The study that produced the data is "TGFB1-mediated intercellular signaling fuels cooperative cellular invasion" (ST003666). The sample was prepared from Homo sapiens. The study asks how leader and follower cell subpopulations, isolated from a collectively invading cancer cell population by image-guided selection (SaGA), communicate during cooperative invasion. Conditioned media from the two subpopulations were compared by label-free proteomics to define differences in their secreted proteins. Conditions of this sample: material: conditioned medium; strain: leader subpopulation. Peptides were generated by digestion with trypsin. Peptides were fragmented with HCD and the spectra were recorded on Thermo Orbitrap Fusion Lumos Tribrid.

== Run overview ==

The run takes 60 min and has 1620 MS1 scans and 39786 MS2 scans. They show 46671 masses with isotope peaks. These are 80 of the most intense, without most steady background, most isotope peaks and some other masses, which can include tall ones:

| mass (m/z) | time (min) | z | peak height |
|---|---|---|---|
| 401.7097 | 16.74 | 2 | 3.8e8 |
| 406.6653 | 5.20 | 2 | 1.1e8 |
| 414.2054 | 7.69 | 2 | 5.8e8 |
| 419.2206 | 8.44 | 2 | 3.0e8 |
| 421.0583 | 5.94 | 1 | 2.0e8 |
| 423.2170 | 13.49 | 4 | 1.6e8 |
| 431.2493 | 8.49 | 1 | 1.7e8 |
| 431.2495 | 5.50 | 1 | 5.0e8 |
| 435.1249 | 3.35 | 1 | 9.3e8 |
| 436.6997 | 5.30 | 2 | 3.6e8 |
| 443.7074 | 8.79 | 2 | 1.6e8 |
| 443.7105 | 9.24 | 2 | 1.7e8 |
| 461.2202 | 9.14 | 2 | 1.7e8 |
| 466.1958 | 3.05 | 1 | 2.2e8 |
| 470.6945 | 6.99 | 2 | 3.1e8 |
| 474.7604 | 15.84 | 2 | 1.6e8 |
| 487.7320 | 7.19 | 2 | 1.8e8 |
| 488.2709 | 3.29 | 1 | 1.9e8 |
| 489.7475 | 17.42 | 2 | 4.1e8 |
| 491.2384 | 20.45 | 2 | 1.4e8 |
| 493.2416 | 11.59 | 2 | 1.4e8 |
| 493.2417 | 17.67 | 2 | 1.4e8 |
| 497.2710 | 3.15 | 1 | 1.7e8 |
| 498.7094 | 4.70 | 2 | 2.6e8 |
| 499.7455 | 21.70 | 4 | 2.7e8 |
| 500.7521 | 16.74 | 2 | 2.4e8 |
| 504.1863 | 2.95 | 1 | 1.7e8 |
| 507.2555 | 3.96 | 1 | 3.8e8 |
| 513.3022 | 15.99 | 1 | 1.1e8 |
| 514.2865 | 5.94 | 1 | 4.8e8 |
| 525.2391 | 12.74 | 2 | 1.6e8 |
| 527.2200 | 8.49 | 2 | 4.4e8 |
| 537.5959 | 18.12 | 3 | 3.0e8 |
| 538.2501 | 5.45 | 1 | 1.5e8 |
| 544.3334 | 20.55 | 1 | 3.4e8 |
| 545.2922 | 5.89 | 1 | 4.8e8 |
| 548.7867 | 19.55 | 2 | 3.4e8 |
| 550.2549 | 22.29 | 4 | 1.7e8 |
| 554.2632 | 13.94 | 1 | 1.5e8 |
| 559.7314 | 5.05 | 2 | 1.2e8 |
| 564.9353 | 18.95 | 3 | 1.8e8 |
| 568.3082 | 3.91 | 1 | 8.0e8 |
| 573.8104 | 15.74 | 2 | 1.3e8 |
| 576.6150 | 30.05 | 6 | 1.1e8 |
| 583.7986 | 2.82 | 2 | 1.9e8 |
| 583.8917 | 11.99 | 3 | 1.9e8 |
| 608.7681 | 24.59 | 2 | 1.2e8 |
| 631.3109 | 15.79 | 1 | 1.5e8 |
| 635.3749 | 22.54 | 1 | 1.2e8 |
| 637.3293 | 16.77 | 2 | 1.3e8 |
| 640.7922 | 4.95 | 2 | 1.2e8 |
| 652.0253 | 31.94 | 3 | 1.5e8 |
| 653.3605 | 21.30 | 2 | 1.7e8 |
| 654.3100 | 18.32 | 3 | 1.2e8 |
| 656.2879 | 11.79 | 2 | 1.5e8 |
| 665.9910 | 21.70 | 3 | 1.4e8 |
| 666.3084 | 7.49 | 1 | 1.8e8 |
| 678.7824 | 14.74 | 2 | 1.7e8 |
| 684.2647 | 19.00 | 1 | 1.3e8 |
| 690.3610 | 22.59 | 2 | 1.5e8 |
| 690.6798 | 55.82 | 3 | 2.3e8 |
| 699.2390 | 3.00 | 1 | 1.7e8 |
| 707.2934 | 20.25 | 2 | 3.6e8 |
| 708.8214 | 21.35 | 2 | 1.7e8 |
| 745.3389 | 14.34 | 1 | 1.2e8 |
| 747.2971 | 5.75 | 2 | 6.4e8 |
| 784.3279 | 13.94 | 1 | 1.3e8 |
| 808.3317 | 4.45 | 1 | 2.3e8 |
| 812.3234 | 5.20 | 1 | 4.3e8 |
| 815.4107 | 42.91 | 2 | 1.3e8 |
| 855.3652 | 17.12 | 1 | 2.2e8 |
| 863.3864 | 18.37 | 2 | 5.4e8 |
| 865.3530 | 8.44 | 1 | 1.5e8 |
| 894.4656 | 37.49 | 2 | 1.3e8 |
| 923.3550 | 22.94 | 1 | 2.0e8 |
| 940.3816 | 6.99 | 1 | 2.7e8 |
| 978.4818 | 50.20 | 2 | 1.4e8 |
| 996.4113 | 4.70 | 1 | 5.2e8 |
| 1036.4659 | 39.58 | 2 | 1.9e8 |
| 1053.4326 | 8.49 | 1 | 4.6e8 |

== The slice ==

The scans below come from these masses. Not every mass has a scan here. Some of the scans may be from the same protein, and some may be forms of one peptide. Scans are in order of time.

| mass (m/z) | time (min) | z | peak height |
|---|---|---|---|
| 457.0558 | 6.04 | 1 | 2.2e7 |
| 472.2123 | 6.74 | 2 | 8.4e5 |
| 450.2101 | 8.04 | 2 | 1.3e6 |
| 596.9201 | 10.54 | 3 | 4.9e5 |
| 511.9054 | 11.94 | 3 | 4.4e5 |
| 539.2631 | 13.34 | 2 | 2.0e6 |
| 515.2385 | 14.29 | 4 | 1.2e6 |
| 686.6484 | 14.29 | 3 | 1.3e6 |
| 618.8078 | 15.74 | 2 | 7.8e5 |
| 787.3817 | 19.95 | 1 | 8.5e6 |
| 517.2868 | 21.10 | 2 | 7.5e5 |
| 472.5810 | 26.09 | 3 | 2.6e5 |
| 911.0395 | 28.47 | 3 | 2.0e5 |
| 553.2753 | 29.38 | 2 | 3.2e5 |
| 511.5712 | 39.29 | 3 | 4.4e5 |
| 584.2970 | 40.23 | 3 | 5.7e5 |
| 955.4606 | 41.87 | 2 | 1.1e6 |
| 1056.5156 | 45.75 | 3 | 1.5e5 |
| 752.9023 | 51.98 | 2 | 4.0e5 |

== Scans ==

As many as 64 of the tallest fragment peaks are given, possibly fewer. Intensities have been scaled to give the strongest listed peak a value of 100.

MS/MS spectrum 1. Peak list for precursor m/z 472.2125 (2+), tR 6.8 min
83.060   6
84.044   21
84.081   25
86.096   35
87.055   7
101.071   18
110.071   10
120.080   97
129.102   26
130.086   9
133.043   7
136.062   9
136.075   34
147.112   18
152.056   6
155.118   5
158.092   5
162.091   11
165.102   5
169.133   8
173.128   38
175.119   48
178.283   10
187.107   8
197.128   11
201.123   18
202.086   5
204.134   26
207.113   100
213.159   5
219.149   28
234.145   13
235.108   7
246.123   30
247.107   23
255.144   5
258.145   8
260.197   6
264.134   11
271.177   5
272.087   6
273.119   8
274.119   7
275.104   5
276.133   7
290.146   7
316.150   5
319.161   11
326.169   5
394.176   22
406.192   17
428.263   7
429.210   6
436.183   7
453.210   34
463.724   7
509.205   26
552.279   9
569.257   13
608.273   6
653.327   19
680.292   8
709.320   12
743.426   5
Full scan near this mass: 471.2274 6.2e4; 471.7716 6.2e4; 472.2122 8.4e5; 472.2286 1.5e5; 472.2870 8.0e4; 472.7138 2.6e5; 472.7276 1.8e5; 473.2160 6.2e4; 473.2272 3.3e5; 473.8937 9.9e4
Putative peptide: SFTVDC[Carbamidomethyl]SK [95%]
From: Filamin-A (FLNA, P21333) (or a close relative)
Fragment assignments: y1 147.112; y2 234.145; y3 394.176; y4 509.205; y5 608.273; y6 709.320; b2 235.108; y1-H2O 129.102; y1-NH3 130.086; a2 207.113; internal TVD 316.150; K-NH3 immonium 84.081; F immonium 120.080; C(cam) immonium 133.043

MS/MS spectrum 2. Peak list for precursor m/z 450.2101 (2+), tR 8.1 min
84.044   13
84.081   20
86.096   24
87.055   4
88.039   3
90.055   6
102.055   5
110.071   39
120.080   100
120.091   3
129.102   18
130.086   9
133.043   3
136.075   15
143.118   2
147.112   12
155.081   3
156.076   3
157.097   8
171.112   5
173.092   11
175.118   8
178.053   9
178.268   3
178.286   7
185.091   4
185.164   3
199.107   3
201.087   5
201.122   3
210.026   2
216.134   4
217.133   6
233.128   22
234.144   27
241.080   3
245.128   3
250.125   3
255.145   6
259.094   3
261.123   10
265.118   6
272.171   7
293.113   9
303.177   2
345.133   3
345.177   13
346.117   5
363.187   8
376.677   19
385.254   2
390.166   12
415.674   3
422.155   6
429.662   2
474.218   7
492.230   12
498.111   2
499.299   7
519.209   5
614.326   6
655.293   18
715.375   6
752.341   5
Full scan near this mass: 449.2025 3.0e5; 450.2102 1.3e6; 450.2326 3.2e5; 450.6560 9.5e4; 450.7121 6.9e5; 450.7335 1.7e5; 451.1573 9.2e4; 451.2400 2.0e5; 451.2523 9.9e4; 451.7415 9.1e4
Putative peptide: FPYEESK [99%]
From: Hepatoma-derived growth factor (HDGF, P51858)
Fragment assignments: y1 147.112; y2 234.144; y3 363.187; y4 492.230; y5 655.293; y6 752.341; y6++ 376.677; b2 245.128; y1-H2O 129.102; y1-NH3 130.086; y2-H2O 216.134; y3-H2O 345.177; y4-H2O 474.218; a2 217.133; internal PY-CO 233.128; internal EE-H2O 241.080; internal EE 259.094; internal PY 261.123; internal YE-CO 265.118; internal YE 293.113; internal PYE 390.166; internal YEE 422.155; internal PYEE 519.209; E-H2O immonium 84.044; K-NH3 immonium 84.081; E immonium 102.055; F immonium 120.080; Y immonium 136.075

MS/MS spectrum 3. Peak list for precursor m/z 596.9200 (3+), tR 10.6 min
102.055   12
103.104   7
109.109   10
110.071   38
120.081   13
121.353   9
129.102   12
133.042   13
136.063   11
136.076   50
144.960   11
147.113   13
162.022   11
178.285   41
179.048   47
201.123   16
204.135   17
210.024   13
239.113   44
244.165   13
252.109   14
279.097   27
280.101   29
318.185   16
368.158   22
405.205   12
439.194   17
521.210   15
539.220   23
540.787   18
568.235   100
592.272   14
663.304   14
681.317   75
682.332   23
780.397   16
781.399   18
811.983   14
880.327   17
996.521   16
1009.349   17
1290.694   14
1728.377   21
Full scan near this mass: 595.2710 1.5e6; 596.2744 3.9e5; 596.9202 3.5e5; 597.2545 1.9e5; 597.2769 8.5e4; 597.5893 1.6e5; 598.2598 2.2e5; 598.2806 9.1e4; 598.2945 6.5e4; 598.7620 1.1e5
Putative peptide: THEAEIVEGENHTYC[Carbamidomethyl] [99%]
From: Filamin-A (FLNA, P21333)
Fragment assignments: y1 179.048; y7 880.327; y8 1009.349; b2 239.113; b3 368.158; b4 439.194; b5 568.235; b6 681.317; b7 780.397; b6-H2O 663.304; internal NH 252.109; E immonium 102.055; H immonium 110.071; C(cam) immonium 133.042; Y immonium 136.076

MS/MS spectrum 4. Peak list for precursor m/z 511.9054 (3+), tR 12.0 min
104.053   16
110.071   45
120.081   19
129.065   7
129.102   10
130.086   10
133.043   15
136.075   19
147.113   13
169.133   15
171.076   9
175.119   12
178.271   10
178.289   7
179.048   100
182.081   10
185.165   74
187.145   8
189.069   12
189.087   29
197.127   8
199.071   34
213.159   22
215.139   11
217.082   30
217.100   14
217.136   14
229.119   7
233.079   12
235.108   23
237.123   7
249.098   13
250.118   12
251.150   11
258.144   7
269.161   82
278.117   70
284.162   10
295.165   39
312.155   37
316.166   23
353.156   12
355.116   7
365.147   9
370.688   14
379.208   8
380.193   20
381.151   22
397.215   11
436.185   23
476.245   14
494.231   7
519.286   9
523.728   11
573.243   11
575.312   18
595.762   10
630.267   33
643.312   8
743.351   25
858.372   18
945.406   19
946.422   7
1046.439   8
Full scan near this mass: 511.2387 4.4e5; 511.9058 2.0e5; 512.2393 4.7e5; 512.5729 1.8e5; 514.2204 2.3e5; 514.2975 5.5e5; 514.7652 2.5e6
Putative peptide: VLMGSTSDLGHC[Carbamidomethyl]EK [99%]
From: Bifunctional phosphoribosylaminoimidazole carboxylase/phosphoribosylaminoimidazole succinocarboxamide synthetase (PAICS, P22234)
Fragment assignments: y1 147.113; y3 436.185; y4 573.243; y5 630.267; y6 743.351; y7 858.372; y8 945.406; y9++ 523.728; y11++ 595.762; b2 213.159; y1-H2O 129.102; y1-NH3 130.086; y2-H2O 258.144; y4-H2O++ 278.117; a2 185.165; internal GHC[Carbamidomethyl] 355.116; M immonium 104.053; H immonium 110.071; C(cam) immonium 133.043

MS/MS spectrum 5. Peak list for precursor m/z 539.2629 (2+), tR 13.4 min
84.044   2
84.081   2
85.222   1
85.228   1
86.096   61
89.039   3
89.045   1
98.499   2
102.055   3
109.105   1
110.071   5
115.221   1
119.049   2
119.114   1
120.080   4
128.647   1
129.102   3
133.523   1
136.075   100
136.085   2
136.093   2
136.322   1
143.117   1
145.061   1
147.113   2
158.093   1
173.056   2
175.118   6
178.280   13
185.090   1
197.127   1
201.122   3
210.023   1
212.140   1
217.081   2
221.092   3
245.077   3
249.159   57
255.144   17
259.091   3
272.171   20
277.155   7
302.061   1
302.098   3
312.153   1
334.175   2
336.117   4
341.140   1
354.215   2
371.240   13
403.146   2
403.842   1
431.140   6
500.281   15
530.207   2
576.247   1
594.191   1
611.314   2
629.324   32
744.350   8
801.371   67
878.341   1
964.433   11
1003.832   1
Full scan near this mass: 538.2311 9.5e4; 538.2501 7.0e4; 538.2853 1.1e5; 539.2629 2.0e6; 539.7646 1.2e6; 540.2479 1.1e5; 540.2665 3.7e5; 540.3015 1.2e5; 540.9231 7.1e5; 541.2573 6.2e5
Putative peptide: LYGDEEVPR [99%]
From: Filamin-A (FLNA, P21333)
Fragment assignments: y1 175.118; y2 272.171; y3 371.240; y4 500.281; y5 629.324; y6 744.350; y7 801.371; y8 964.433; b2 277.155; b3 334.175; y1-NH3 158.093; y2-NH3 255.144; y3-NH3 354.215; y5-H2O 611.314; a2 249.159; internal GD-CO 145.061; internal GD 173.056; internal VP 197.127; internal DE-CO 217.081; internal YG 221.092; internal DE 245.077; internal EE 259.091; internal GDE 302.098; internal YGD 336.117; internal GDEE 431.140; E-H2O immonium 84.044; L/I immonium 86.096; E immonium 102.055; Y immonium 136.075

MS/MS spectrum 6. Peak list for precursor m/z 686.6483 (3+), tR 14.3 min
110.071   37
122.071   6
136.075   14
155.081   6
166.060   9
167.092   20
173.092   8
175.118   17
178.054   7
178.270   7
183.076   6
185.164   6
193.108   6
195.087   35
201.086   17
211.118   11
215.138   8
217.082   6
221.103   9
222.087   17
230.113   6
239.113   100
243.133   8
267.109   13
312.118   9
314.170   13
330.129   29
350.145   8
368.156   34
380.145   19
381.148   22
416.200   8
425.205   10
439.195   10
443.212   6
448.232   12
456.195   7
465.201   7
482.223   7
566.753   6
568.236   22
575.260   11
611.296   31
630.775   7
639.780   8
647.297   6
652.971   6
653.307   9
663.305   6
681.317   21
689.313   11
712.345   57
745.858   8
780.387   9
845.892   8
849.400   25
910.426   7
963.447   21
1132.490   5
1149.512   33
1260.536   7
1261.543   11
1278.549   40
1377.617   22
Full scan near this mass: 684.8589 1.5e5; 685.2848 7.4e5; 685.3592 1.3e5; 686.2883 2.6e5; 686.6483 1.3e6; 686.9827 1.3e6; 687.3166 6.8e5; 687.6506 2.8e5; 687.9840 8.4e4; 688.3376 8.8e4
Relative to scan 3, this peptide measures about 269.18 Da heavier. Recurring here: scan 3's b2, b3, b4, b5, b6 and b7. Shifted by that mass: that scan's y1 to 448.232 (y3 here), y7 to 1149.512 (y9 here), y8 to 1278.549 (y10 here).
Putative peptide: THEAEIVEGENHTYC[Carbamidomethyl]IR [99%]
From: Filamin-A (FLNA, P21333)
Fragment assignments: y1 175.118; y3 448.232; y4 611.296; y5 712.345; y6 849.400; y6++ 425.205; y7 963.447; y7++ 482.223; y9 1149.512; y9++ 575.260; y10 1278.549; y10++ 639.780; y11 1377.617; y11++ 689.313; y12++ 745.858; y14++ 845.892; y15++ 910.426; y16+++ 652.971; b2 239.113; b3 368.156; b4 439.195; b5 568.236; b6 681.317; b7 780.387; y6-H2O++ 416.200; y9-NH3 1132.490; y9-NH3++ 566.753; y10-H2O 1260.536; y10-H2O++ 630.775; b2-H2O 221.103; b3-H2O 350.145; b6-H2O 663.305; a2 211.118; internal EA-CO 173.092; internal EA-H2O 183.076; internal EA 201.086; internal EI-CO 215.138; internal EI 243.133; internal HE 267.109; internal EAE-H2O 312.118; internal AEI 314.170; internal EAE 330.129; internal ENH 381.148; internal EAEI 443.212; H immonium 110.071; Y immonium 136.075; y16+++ isotope 653.307; y10-H2O isotope 1261.543

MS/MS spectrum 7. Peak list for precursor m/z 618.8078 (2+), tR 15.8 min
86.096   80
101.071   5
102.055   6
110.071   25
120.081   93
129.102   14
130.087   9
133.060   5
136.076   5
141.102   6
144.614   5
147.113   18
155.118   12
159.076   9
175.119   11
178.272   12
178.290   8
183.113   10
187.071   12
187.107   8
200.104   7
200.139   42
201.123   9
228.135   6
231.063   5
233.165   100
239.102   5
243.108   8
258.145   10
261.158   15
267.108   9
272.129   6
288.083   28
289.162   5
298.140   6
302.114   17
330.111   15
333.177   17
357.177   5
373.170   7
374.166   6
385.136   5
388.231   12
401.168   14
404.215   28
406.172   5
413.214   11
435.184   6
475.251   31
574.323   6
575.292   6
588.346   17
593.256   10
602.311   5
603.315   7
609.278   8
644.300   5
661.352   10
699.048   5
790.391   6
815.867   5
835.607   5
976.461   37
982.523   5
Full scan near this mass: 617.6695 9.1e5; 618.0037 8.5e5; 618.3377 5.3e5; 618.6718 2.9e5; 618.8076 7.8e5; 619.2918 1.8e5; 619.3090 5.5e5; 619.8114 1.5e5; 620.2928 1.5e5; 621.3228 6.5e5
Putative peptide: FIGEESVAAGEK [99%]
From: Inositol monophosphatase 1 (IMPA1, P29218)
Fragment assignments: y1 147.113; y3 333.177; y4 404.215; y5 475.251; y6 574.323; y7 661.352; y8 790.391; y10 976.461; b2 261.158; y1-H2O 129.102; y1-NH3 130.087; y2-H2O 258.145; a2 233.165; internal GE-CO 159.076; internal GE 187.071; internal SV 187.107; internal AAG 200.104; L/I immonium 86.096; E immonium 102.055; F immonium 120.081

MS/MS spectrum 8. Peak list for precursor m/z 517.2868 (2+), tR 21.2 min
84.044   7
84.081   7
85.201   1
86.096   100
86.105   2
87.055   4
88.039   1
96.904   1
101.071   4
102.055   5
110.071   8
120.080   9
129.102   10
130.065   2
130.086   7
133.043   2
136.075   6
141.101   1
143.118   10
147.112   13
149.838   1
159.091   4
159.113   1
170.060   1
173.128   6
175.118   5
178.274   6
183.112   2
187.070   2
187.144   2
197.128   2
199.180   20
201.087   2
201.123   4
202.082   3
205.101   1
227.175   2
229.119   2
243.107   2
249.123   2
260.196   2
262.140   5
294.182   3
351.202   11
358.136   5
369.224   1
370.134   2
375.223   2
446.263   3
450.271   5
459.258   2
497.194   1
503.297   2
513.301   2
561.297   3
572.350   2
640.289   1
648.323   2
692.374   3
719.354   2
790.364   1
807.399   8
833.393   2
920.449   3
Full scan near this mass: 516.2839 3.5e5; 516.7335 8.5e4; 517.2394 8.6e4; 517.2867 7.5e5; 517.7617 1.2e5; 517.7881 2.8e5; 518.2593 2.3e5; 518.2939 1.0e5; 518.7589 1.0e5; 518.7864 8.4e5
Putative peptide: LLDNQVGFK [99%]
From: Proteasome subunit beta type-1 (PSMB1, P20618)
Fragment assignments: y1 147.112; y2 294.182; y3 351.202; y4 450.271; y6 692.374; y7 807.399; b2 227.175; y1-H2O 129.102; y1-NH3 130.086; y5-NH3 561.297; y7-NH3 790.364; a2 199.180; internal LD-CO 201.123; internal LD 229.119; internal NQ 243.107; internal DNQ 358.136; Q-NH3 immonium 84.044; K-NH3 immonium 84.081; L/I immonium 86.096; N immonium 87.055; D immonium 88.039; Q immonium 101.071; F immonium 120.080

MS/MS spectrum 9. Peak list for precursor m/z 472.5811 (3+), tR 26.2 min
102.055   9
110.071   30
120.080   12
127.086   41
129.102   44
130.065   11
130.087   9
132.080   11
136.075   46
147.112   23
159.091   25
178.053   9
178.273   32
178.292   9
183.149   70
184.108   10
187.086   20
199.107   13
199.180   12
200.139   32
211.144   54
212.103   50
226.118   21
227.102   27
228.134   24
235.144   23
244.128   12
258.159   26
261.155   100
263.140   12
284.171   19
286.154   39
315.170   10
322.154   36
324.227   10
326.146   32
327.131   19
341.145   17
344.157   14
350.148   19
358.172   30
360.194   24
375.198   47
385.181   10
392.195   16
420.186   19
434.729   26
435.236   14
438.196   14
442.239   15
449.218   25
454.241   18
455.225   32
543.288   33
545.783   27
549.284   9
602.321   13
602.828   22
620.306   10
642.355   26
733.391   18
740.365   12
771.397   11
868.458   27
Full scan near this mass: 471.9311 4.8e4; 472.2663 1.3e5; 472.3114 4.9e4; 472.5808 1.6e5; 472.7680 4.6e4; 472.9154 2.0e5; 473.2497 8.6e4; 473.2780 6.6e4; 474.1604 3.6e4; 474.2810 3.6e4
Putative peptide: VWYVPEVTGTHK [99%]
From: Filamin-A (FLNA, P21333)
Fragment assignments: y1 147.112; y2 284.171; y4 442.239; y5 543.288; y6 642.355; y7 771.397; y8 868.458; y8++ 434.729; b2 286.154; b3 449.218; y1-H2O 129.102; y1-NH3 130.087; y3-H2O++ 184.108; y5-H2O++ 263.140; a2 258.159; E immonium 102.055; H immonium 110.071; Y immonium 136.075; W immonium 159.091

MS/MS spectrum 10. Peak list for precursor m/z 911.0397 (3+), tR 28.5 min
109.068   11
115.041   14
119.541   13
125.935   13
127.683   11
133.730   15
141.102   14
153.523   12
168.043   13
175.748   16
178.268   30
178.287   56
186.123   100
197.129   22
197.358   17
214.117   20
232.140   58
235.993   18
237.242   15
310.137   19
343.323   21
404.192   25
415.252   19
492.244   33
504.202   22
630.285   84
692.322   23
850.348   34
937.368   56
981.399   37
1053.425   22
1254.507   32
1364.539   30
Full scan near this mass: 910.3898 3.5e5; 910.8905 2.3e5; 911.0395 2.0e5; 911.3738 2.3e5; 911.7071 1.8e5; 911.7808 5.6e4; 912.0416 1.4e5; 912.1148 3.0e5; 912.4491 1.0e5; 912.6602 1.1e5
Putative peptide: C[Pyro-carbamidomethyl]TLPEHESPSQDISDAC[Carbamidomethyl]EAESTER [35%]
From: Leucine-rich repeat flightless-interacting protein 1 (LRRFIP1, Q32MZ4), if the peptide is right
Fragment assignments: y4 492.244; y6 692.322; y8 981.399; y11 1254.507; b7 850.348; b8 937.368; b12 1364.539

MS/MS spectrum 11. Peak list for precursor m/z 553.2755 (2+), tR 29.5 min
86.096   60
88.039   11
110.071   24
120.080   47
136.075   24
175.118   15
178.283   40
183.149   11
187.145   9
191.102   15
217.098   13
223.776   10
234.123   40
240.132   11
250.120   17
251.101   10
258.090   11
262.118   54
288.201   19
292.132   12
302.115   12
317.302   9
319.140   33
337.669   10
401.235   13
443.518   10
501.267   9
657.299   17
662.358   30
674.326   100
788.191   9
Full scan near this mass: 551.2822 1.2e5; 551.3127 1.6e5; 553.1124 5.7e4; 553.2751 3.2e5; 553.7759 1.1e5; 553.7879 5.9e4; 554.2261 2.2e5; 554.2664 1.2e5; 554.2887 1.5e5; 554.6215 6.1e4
Putative peptide: NFGIPC[Carbamidomethyl]ELR [98%]
From: Bifunctional phosphoribosylaminoimidazole carboxylase/phosphoribosylaminoimidazole succinocarboxamide synthetase (PAICS, P22234)
Fragment assignments: y1 175.118; y2 288.201; y5 674.326; y5++ 337.669; b2 262.118; b3 319.140; y5-NH3 657.299; b3-NH3 302.115; a2 234.123; internal PC[Carbamidomethyl] 258.090; L/I immonium 86.096; F immonium 120.080

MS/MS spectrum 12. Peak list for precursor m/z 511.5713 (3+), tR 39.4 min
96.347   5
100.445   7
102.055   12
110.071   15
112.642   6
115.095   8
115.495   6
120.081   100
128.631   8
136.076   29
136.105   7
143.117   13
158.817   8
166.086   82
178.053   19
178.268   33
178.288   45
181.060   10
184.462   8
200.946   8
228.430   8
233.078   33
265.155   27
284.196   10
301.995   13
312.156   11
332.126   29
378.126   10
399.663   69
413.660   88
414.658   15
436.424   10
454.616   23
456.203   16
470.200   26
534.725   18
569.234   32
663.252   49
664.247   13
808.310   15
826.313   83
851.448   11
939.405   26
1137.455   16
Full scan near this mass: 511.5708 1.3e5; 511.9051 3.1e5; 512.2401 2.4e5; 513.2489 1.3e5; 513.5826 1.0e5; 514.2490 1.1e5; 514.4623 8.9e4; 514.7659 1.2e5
Putative peptide: HSHEGDYLESIVF [99%]
From: Twinfilin-1 (TWF1, Q12792)
Fragment assignments: y1 166.086; y2 265.155; b6 663.252; b6++ 332.126; b7 826.313; b7++ 413.660; b8 939.405; b8++ 470.200; b9++ 534.725; b7-H2O 808.310; b10-H2O 1137.455; b10-H2O++ 569.234; E immonium 102.055; H immonium 110.071; F immonium 120.081; Y immonium 136.076

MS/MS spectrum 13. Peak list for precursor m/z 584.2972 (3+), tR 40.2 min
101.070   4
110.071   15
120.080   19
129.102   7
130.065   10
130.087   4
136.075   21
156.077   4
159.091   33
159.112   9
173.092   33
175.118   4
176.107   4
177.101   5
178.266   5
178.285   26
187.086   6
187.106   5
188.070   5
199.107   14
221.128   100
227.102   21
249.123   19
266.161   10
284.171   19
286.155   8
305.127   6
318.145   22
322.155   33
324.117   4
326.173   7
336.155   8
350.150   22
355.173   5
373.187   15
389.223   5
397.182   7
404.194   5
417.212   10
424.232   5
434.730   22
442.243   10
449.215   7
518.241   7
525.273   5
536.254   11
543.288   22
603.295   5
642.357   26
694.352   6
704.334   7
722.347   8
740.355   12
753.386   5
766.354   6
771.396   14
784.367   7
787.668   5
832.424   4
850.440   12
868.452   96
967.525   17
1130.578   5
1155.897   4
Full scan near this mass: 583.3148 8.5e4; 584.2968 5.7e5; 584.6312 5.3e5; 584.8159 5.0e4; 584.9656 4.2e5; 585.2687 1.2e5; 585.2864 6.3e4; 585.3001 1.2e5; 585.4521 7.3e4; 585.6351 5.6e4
Relative to scan 9, the neutral mass is about 335.15 Da heavier. Recurring here: scan 9's y2, y4, y5, y6, y7, y8 and y8++. Shifted by that mass: scan 9's b3 to 784.367 (b6 here).
Putative peptide: TFSVWYVPEVTGTHK [99%]
From: Filamin-A (FLNA, P21333)
Fragment assignments: y2 284.171; y4 442.243; y5 543.288; y6 642.357; y7 771.396; y8 868.452; y8++ 434.730; y9 967.525; y10 1130.578; b2 249.123; b3 336.155; b6 784.367; y1-H2O 129.102; y1-NH3 130.087; y2-H2O 266.161; y4-H2O 424.232; y5-H2O 525.273; y7-H2O 753.386; y8-H2O 850.440; b3-H2O 318.145; b4-H2O 417.212; b5-H2O 603.295; b6-H2O 766.354; a2 221.128; internal SV-CO 159.112; internal SV 187.106; internal PE-CO 199.107; internal PE 227.102; internal VW 286.155; internal WY-CO 322.155; internal VPE 326.173; internal WY 350.150; internal SVW 373.187; internal TGTH 397.182; internal VWY 449.215; internal SVWY 536.254; H immonium 110.071; F immonium 120.080; Y immonium 136.075; W immonium 159.091

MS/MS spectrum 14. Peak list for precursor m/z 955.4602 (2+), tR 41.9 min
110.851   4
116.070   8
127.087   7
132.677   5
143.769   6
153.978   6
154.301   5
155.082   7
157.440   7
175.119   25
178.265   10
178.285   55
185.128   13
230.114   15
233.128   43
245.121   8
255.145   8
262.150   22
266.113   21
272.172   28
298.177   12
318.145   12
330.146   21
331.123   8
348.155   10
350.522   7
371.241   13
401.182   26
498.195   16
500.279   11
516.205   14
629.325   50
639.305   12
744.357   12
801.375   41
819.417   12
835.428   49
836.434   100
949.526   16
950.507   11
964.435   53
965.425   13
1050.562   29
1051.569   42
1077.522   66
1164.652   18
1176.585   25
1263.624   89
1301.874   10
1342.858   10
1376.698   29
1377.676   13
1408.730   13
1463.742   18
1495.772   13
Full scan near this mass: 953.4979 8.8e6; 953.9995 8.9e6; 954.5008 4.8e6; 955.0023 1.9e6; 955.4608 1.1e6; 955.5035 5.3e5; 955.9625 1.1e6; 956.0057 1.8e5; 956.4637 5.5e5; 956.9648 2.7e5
Relative to scan 5, this peptide measures about 832.39 Da heavier. The peaks in common include that scan's y1, y2, y3, y4, y5, y6, y7 and y8.
Putative peptide: EGPYSISVLYGDEEVPR [99%]
From: Filamin-A (FLNA, P21333)
Fragment assignments: y1 175.119; y2 272.172; y3 371.241; y4 500.279; y5 629.325; y6 744.357; y7 801.375; y8 964.435; y9 1077.522; y10 1176.585; y11 1263.624; y12 1376.698; y13 1463.742; y2-NH3 255.145; b3-H2O 266.113; b5-H2O 516.205; internal GP-CO 127.087; internal GP 155.082; internal GPY 318.145; internal PYS-H2O 330.146; internal PYS 348.155

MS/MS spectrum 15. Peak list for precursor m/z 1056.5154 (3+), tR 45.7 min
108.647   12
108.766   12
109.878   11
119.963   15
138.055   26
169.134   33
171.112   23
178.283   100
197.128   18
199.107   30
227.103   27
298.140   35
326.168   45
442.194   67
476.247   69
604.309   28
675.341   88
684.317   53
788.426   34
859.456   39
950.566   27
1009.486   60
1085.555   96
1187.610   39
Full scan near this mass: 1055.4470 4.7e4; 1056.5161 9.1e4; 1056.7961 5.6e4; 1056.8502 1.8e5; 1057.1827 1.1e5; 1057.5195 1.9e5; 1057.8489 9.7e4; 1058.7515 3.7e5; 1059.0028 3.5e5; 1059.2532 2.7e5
Putative peptide: PVEPAASDLEPFTPTDQSVTPEAIAQGGQSK [90%]
From: Mediator of DNA damage checkpoint protein 1 (MDC1, Q14676)
Fragment assignments: y5 476.247; y6 604.309; y7 675.341; y8 788.426; y9 859.456; y11 1085.555; b2 197.128; b3 326.168; b10 1009.486; a2 169.134; internal TP-CO 171.112; internal TP 199.107; internal EP 227.103; internal EPA 298.140; internal PTDQ 442.194

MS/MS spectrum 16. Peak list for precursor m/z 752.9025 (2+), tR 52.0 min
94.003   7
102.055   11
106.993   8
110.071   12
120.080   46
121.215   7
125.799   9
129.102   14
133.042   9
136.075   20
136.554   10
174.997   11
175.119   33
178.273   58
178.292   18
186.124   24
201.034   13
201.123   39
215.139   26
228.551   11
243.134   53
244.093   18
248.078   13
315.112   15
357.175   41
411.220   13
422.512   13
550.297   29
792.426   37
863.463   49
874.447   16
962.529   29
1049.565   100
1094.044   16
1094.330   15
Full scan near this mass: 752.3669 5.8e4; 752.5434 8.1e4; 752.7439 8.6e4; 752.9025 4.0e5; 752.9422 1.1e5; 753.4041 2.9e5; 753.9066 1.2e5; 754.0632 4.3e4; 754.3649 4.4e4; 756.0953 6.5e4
Putative peptide: LENVSVALEFLDR [99%]
From: Filamin-A (FLNA, P21333) (or a close relative)
Fragment assignments: y1 175.119; y4 550.297; y6 792.426; y7 863.463; y8 962.529; y9 1049.565; b2 243.134; b3 357.175; a2 215.139; internal EN 244.093; E immonium 102.055; F immonium 120.080

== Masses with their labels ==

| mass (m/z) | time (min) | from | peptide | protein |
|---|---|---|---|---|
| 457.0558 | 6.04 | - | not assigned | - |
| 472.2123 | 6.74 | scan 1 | SFTVDC[Carbamidomethyl]SK | FLNA (or a close relative) |
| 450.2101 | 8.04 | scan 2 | FPYEESK | HDGF |
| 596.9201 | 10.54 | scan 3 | THEAEIVEGENHTYC[Carbamidomethyl] | FLNA |
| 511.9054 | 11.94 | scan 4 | VLMGSTSDLGHC[Carbamidomethyl]EK | PAICS |
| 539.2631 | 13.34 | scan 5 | LYGDEEVPR | FLNA |
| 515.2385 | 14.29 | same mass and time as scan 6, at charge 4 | THEAEIVEGENHTYC[Carbamidomethyl]IR | FLNA |
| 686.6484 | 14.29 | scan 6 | THEAEIVEGENHTYC[Carbamidomethyl]IR | FLNA |
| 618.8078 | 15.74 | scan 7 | FIGEESVAAGEK | IMPA1 |
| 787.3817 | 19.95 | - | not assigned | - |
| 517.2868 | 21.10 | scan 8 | LLDNQVGFK | PSMB1 |
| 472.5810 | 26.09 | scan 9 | VWYVPEVTGTHK | FLNA |
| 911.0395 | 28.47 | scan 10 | C[Pyro-carbamidomethyl]TLPEHESPSQDISDAC[Carbamidomethyl]EAESTER (only a guess) | LRRFIP1, if the peptide is right |
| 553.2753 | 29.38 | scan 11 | NFGIPC[Carbamidomethyl]ELR | PAICS |
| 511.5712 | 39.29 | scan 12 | HSHEGDYLESIVF | TWF1 |
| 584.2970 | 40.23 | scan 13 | TFSVWYVPEVTGTHK | FLNA |
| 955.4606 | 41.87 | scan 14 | EGPYSISVLYGDEEVPR | FLNA |
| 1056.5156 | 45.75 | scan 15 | PVEPAASDLEPFTPTDQSVTPEAIAQGGQSK | MDC1 |
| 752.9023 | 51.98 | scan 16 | LENVSVALEFLDR | FLNA (or a close relative) |

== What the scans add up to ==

- Scans 1, 3, 5, 6, 9, 13, 14 and 16: 8 peptides of Filamin-A (FLNA, P21333). These scans cover residues 104-116, 341-355, 1516-1532, 2185-2201 and 2577-2584 of its 2647 residues. 2 of the peptides could also come from a close relative.
- Scans 4 and 11: 2 peptides of Bifunctional phosphoribosylaminoimidazole carboxylase/phosphoribosylaminoimidazole succinocarboxamide synthetase (PAICS, P22234). These scans cover residues 270-283 and 290-298 of its 425 residues.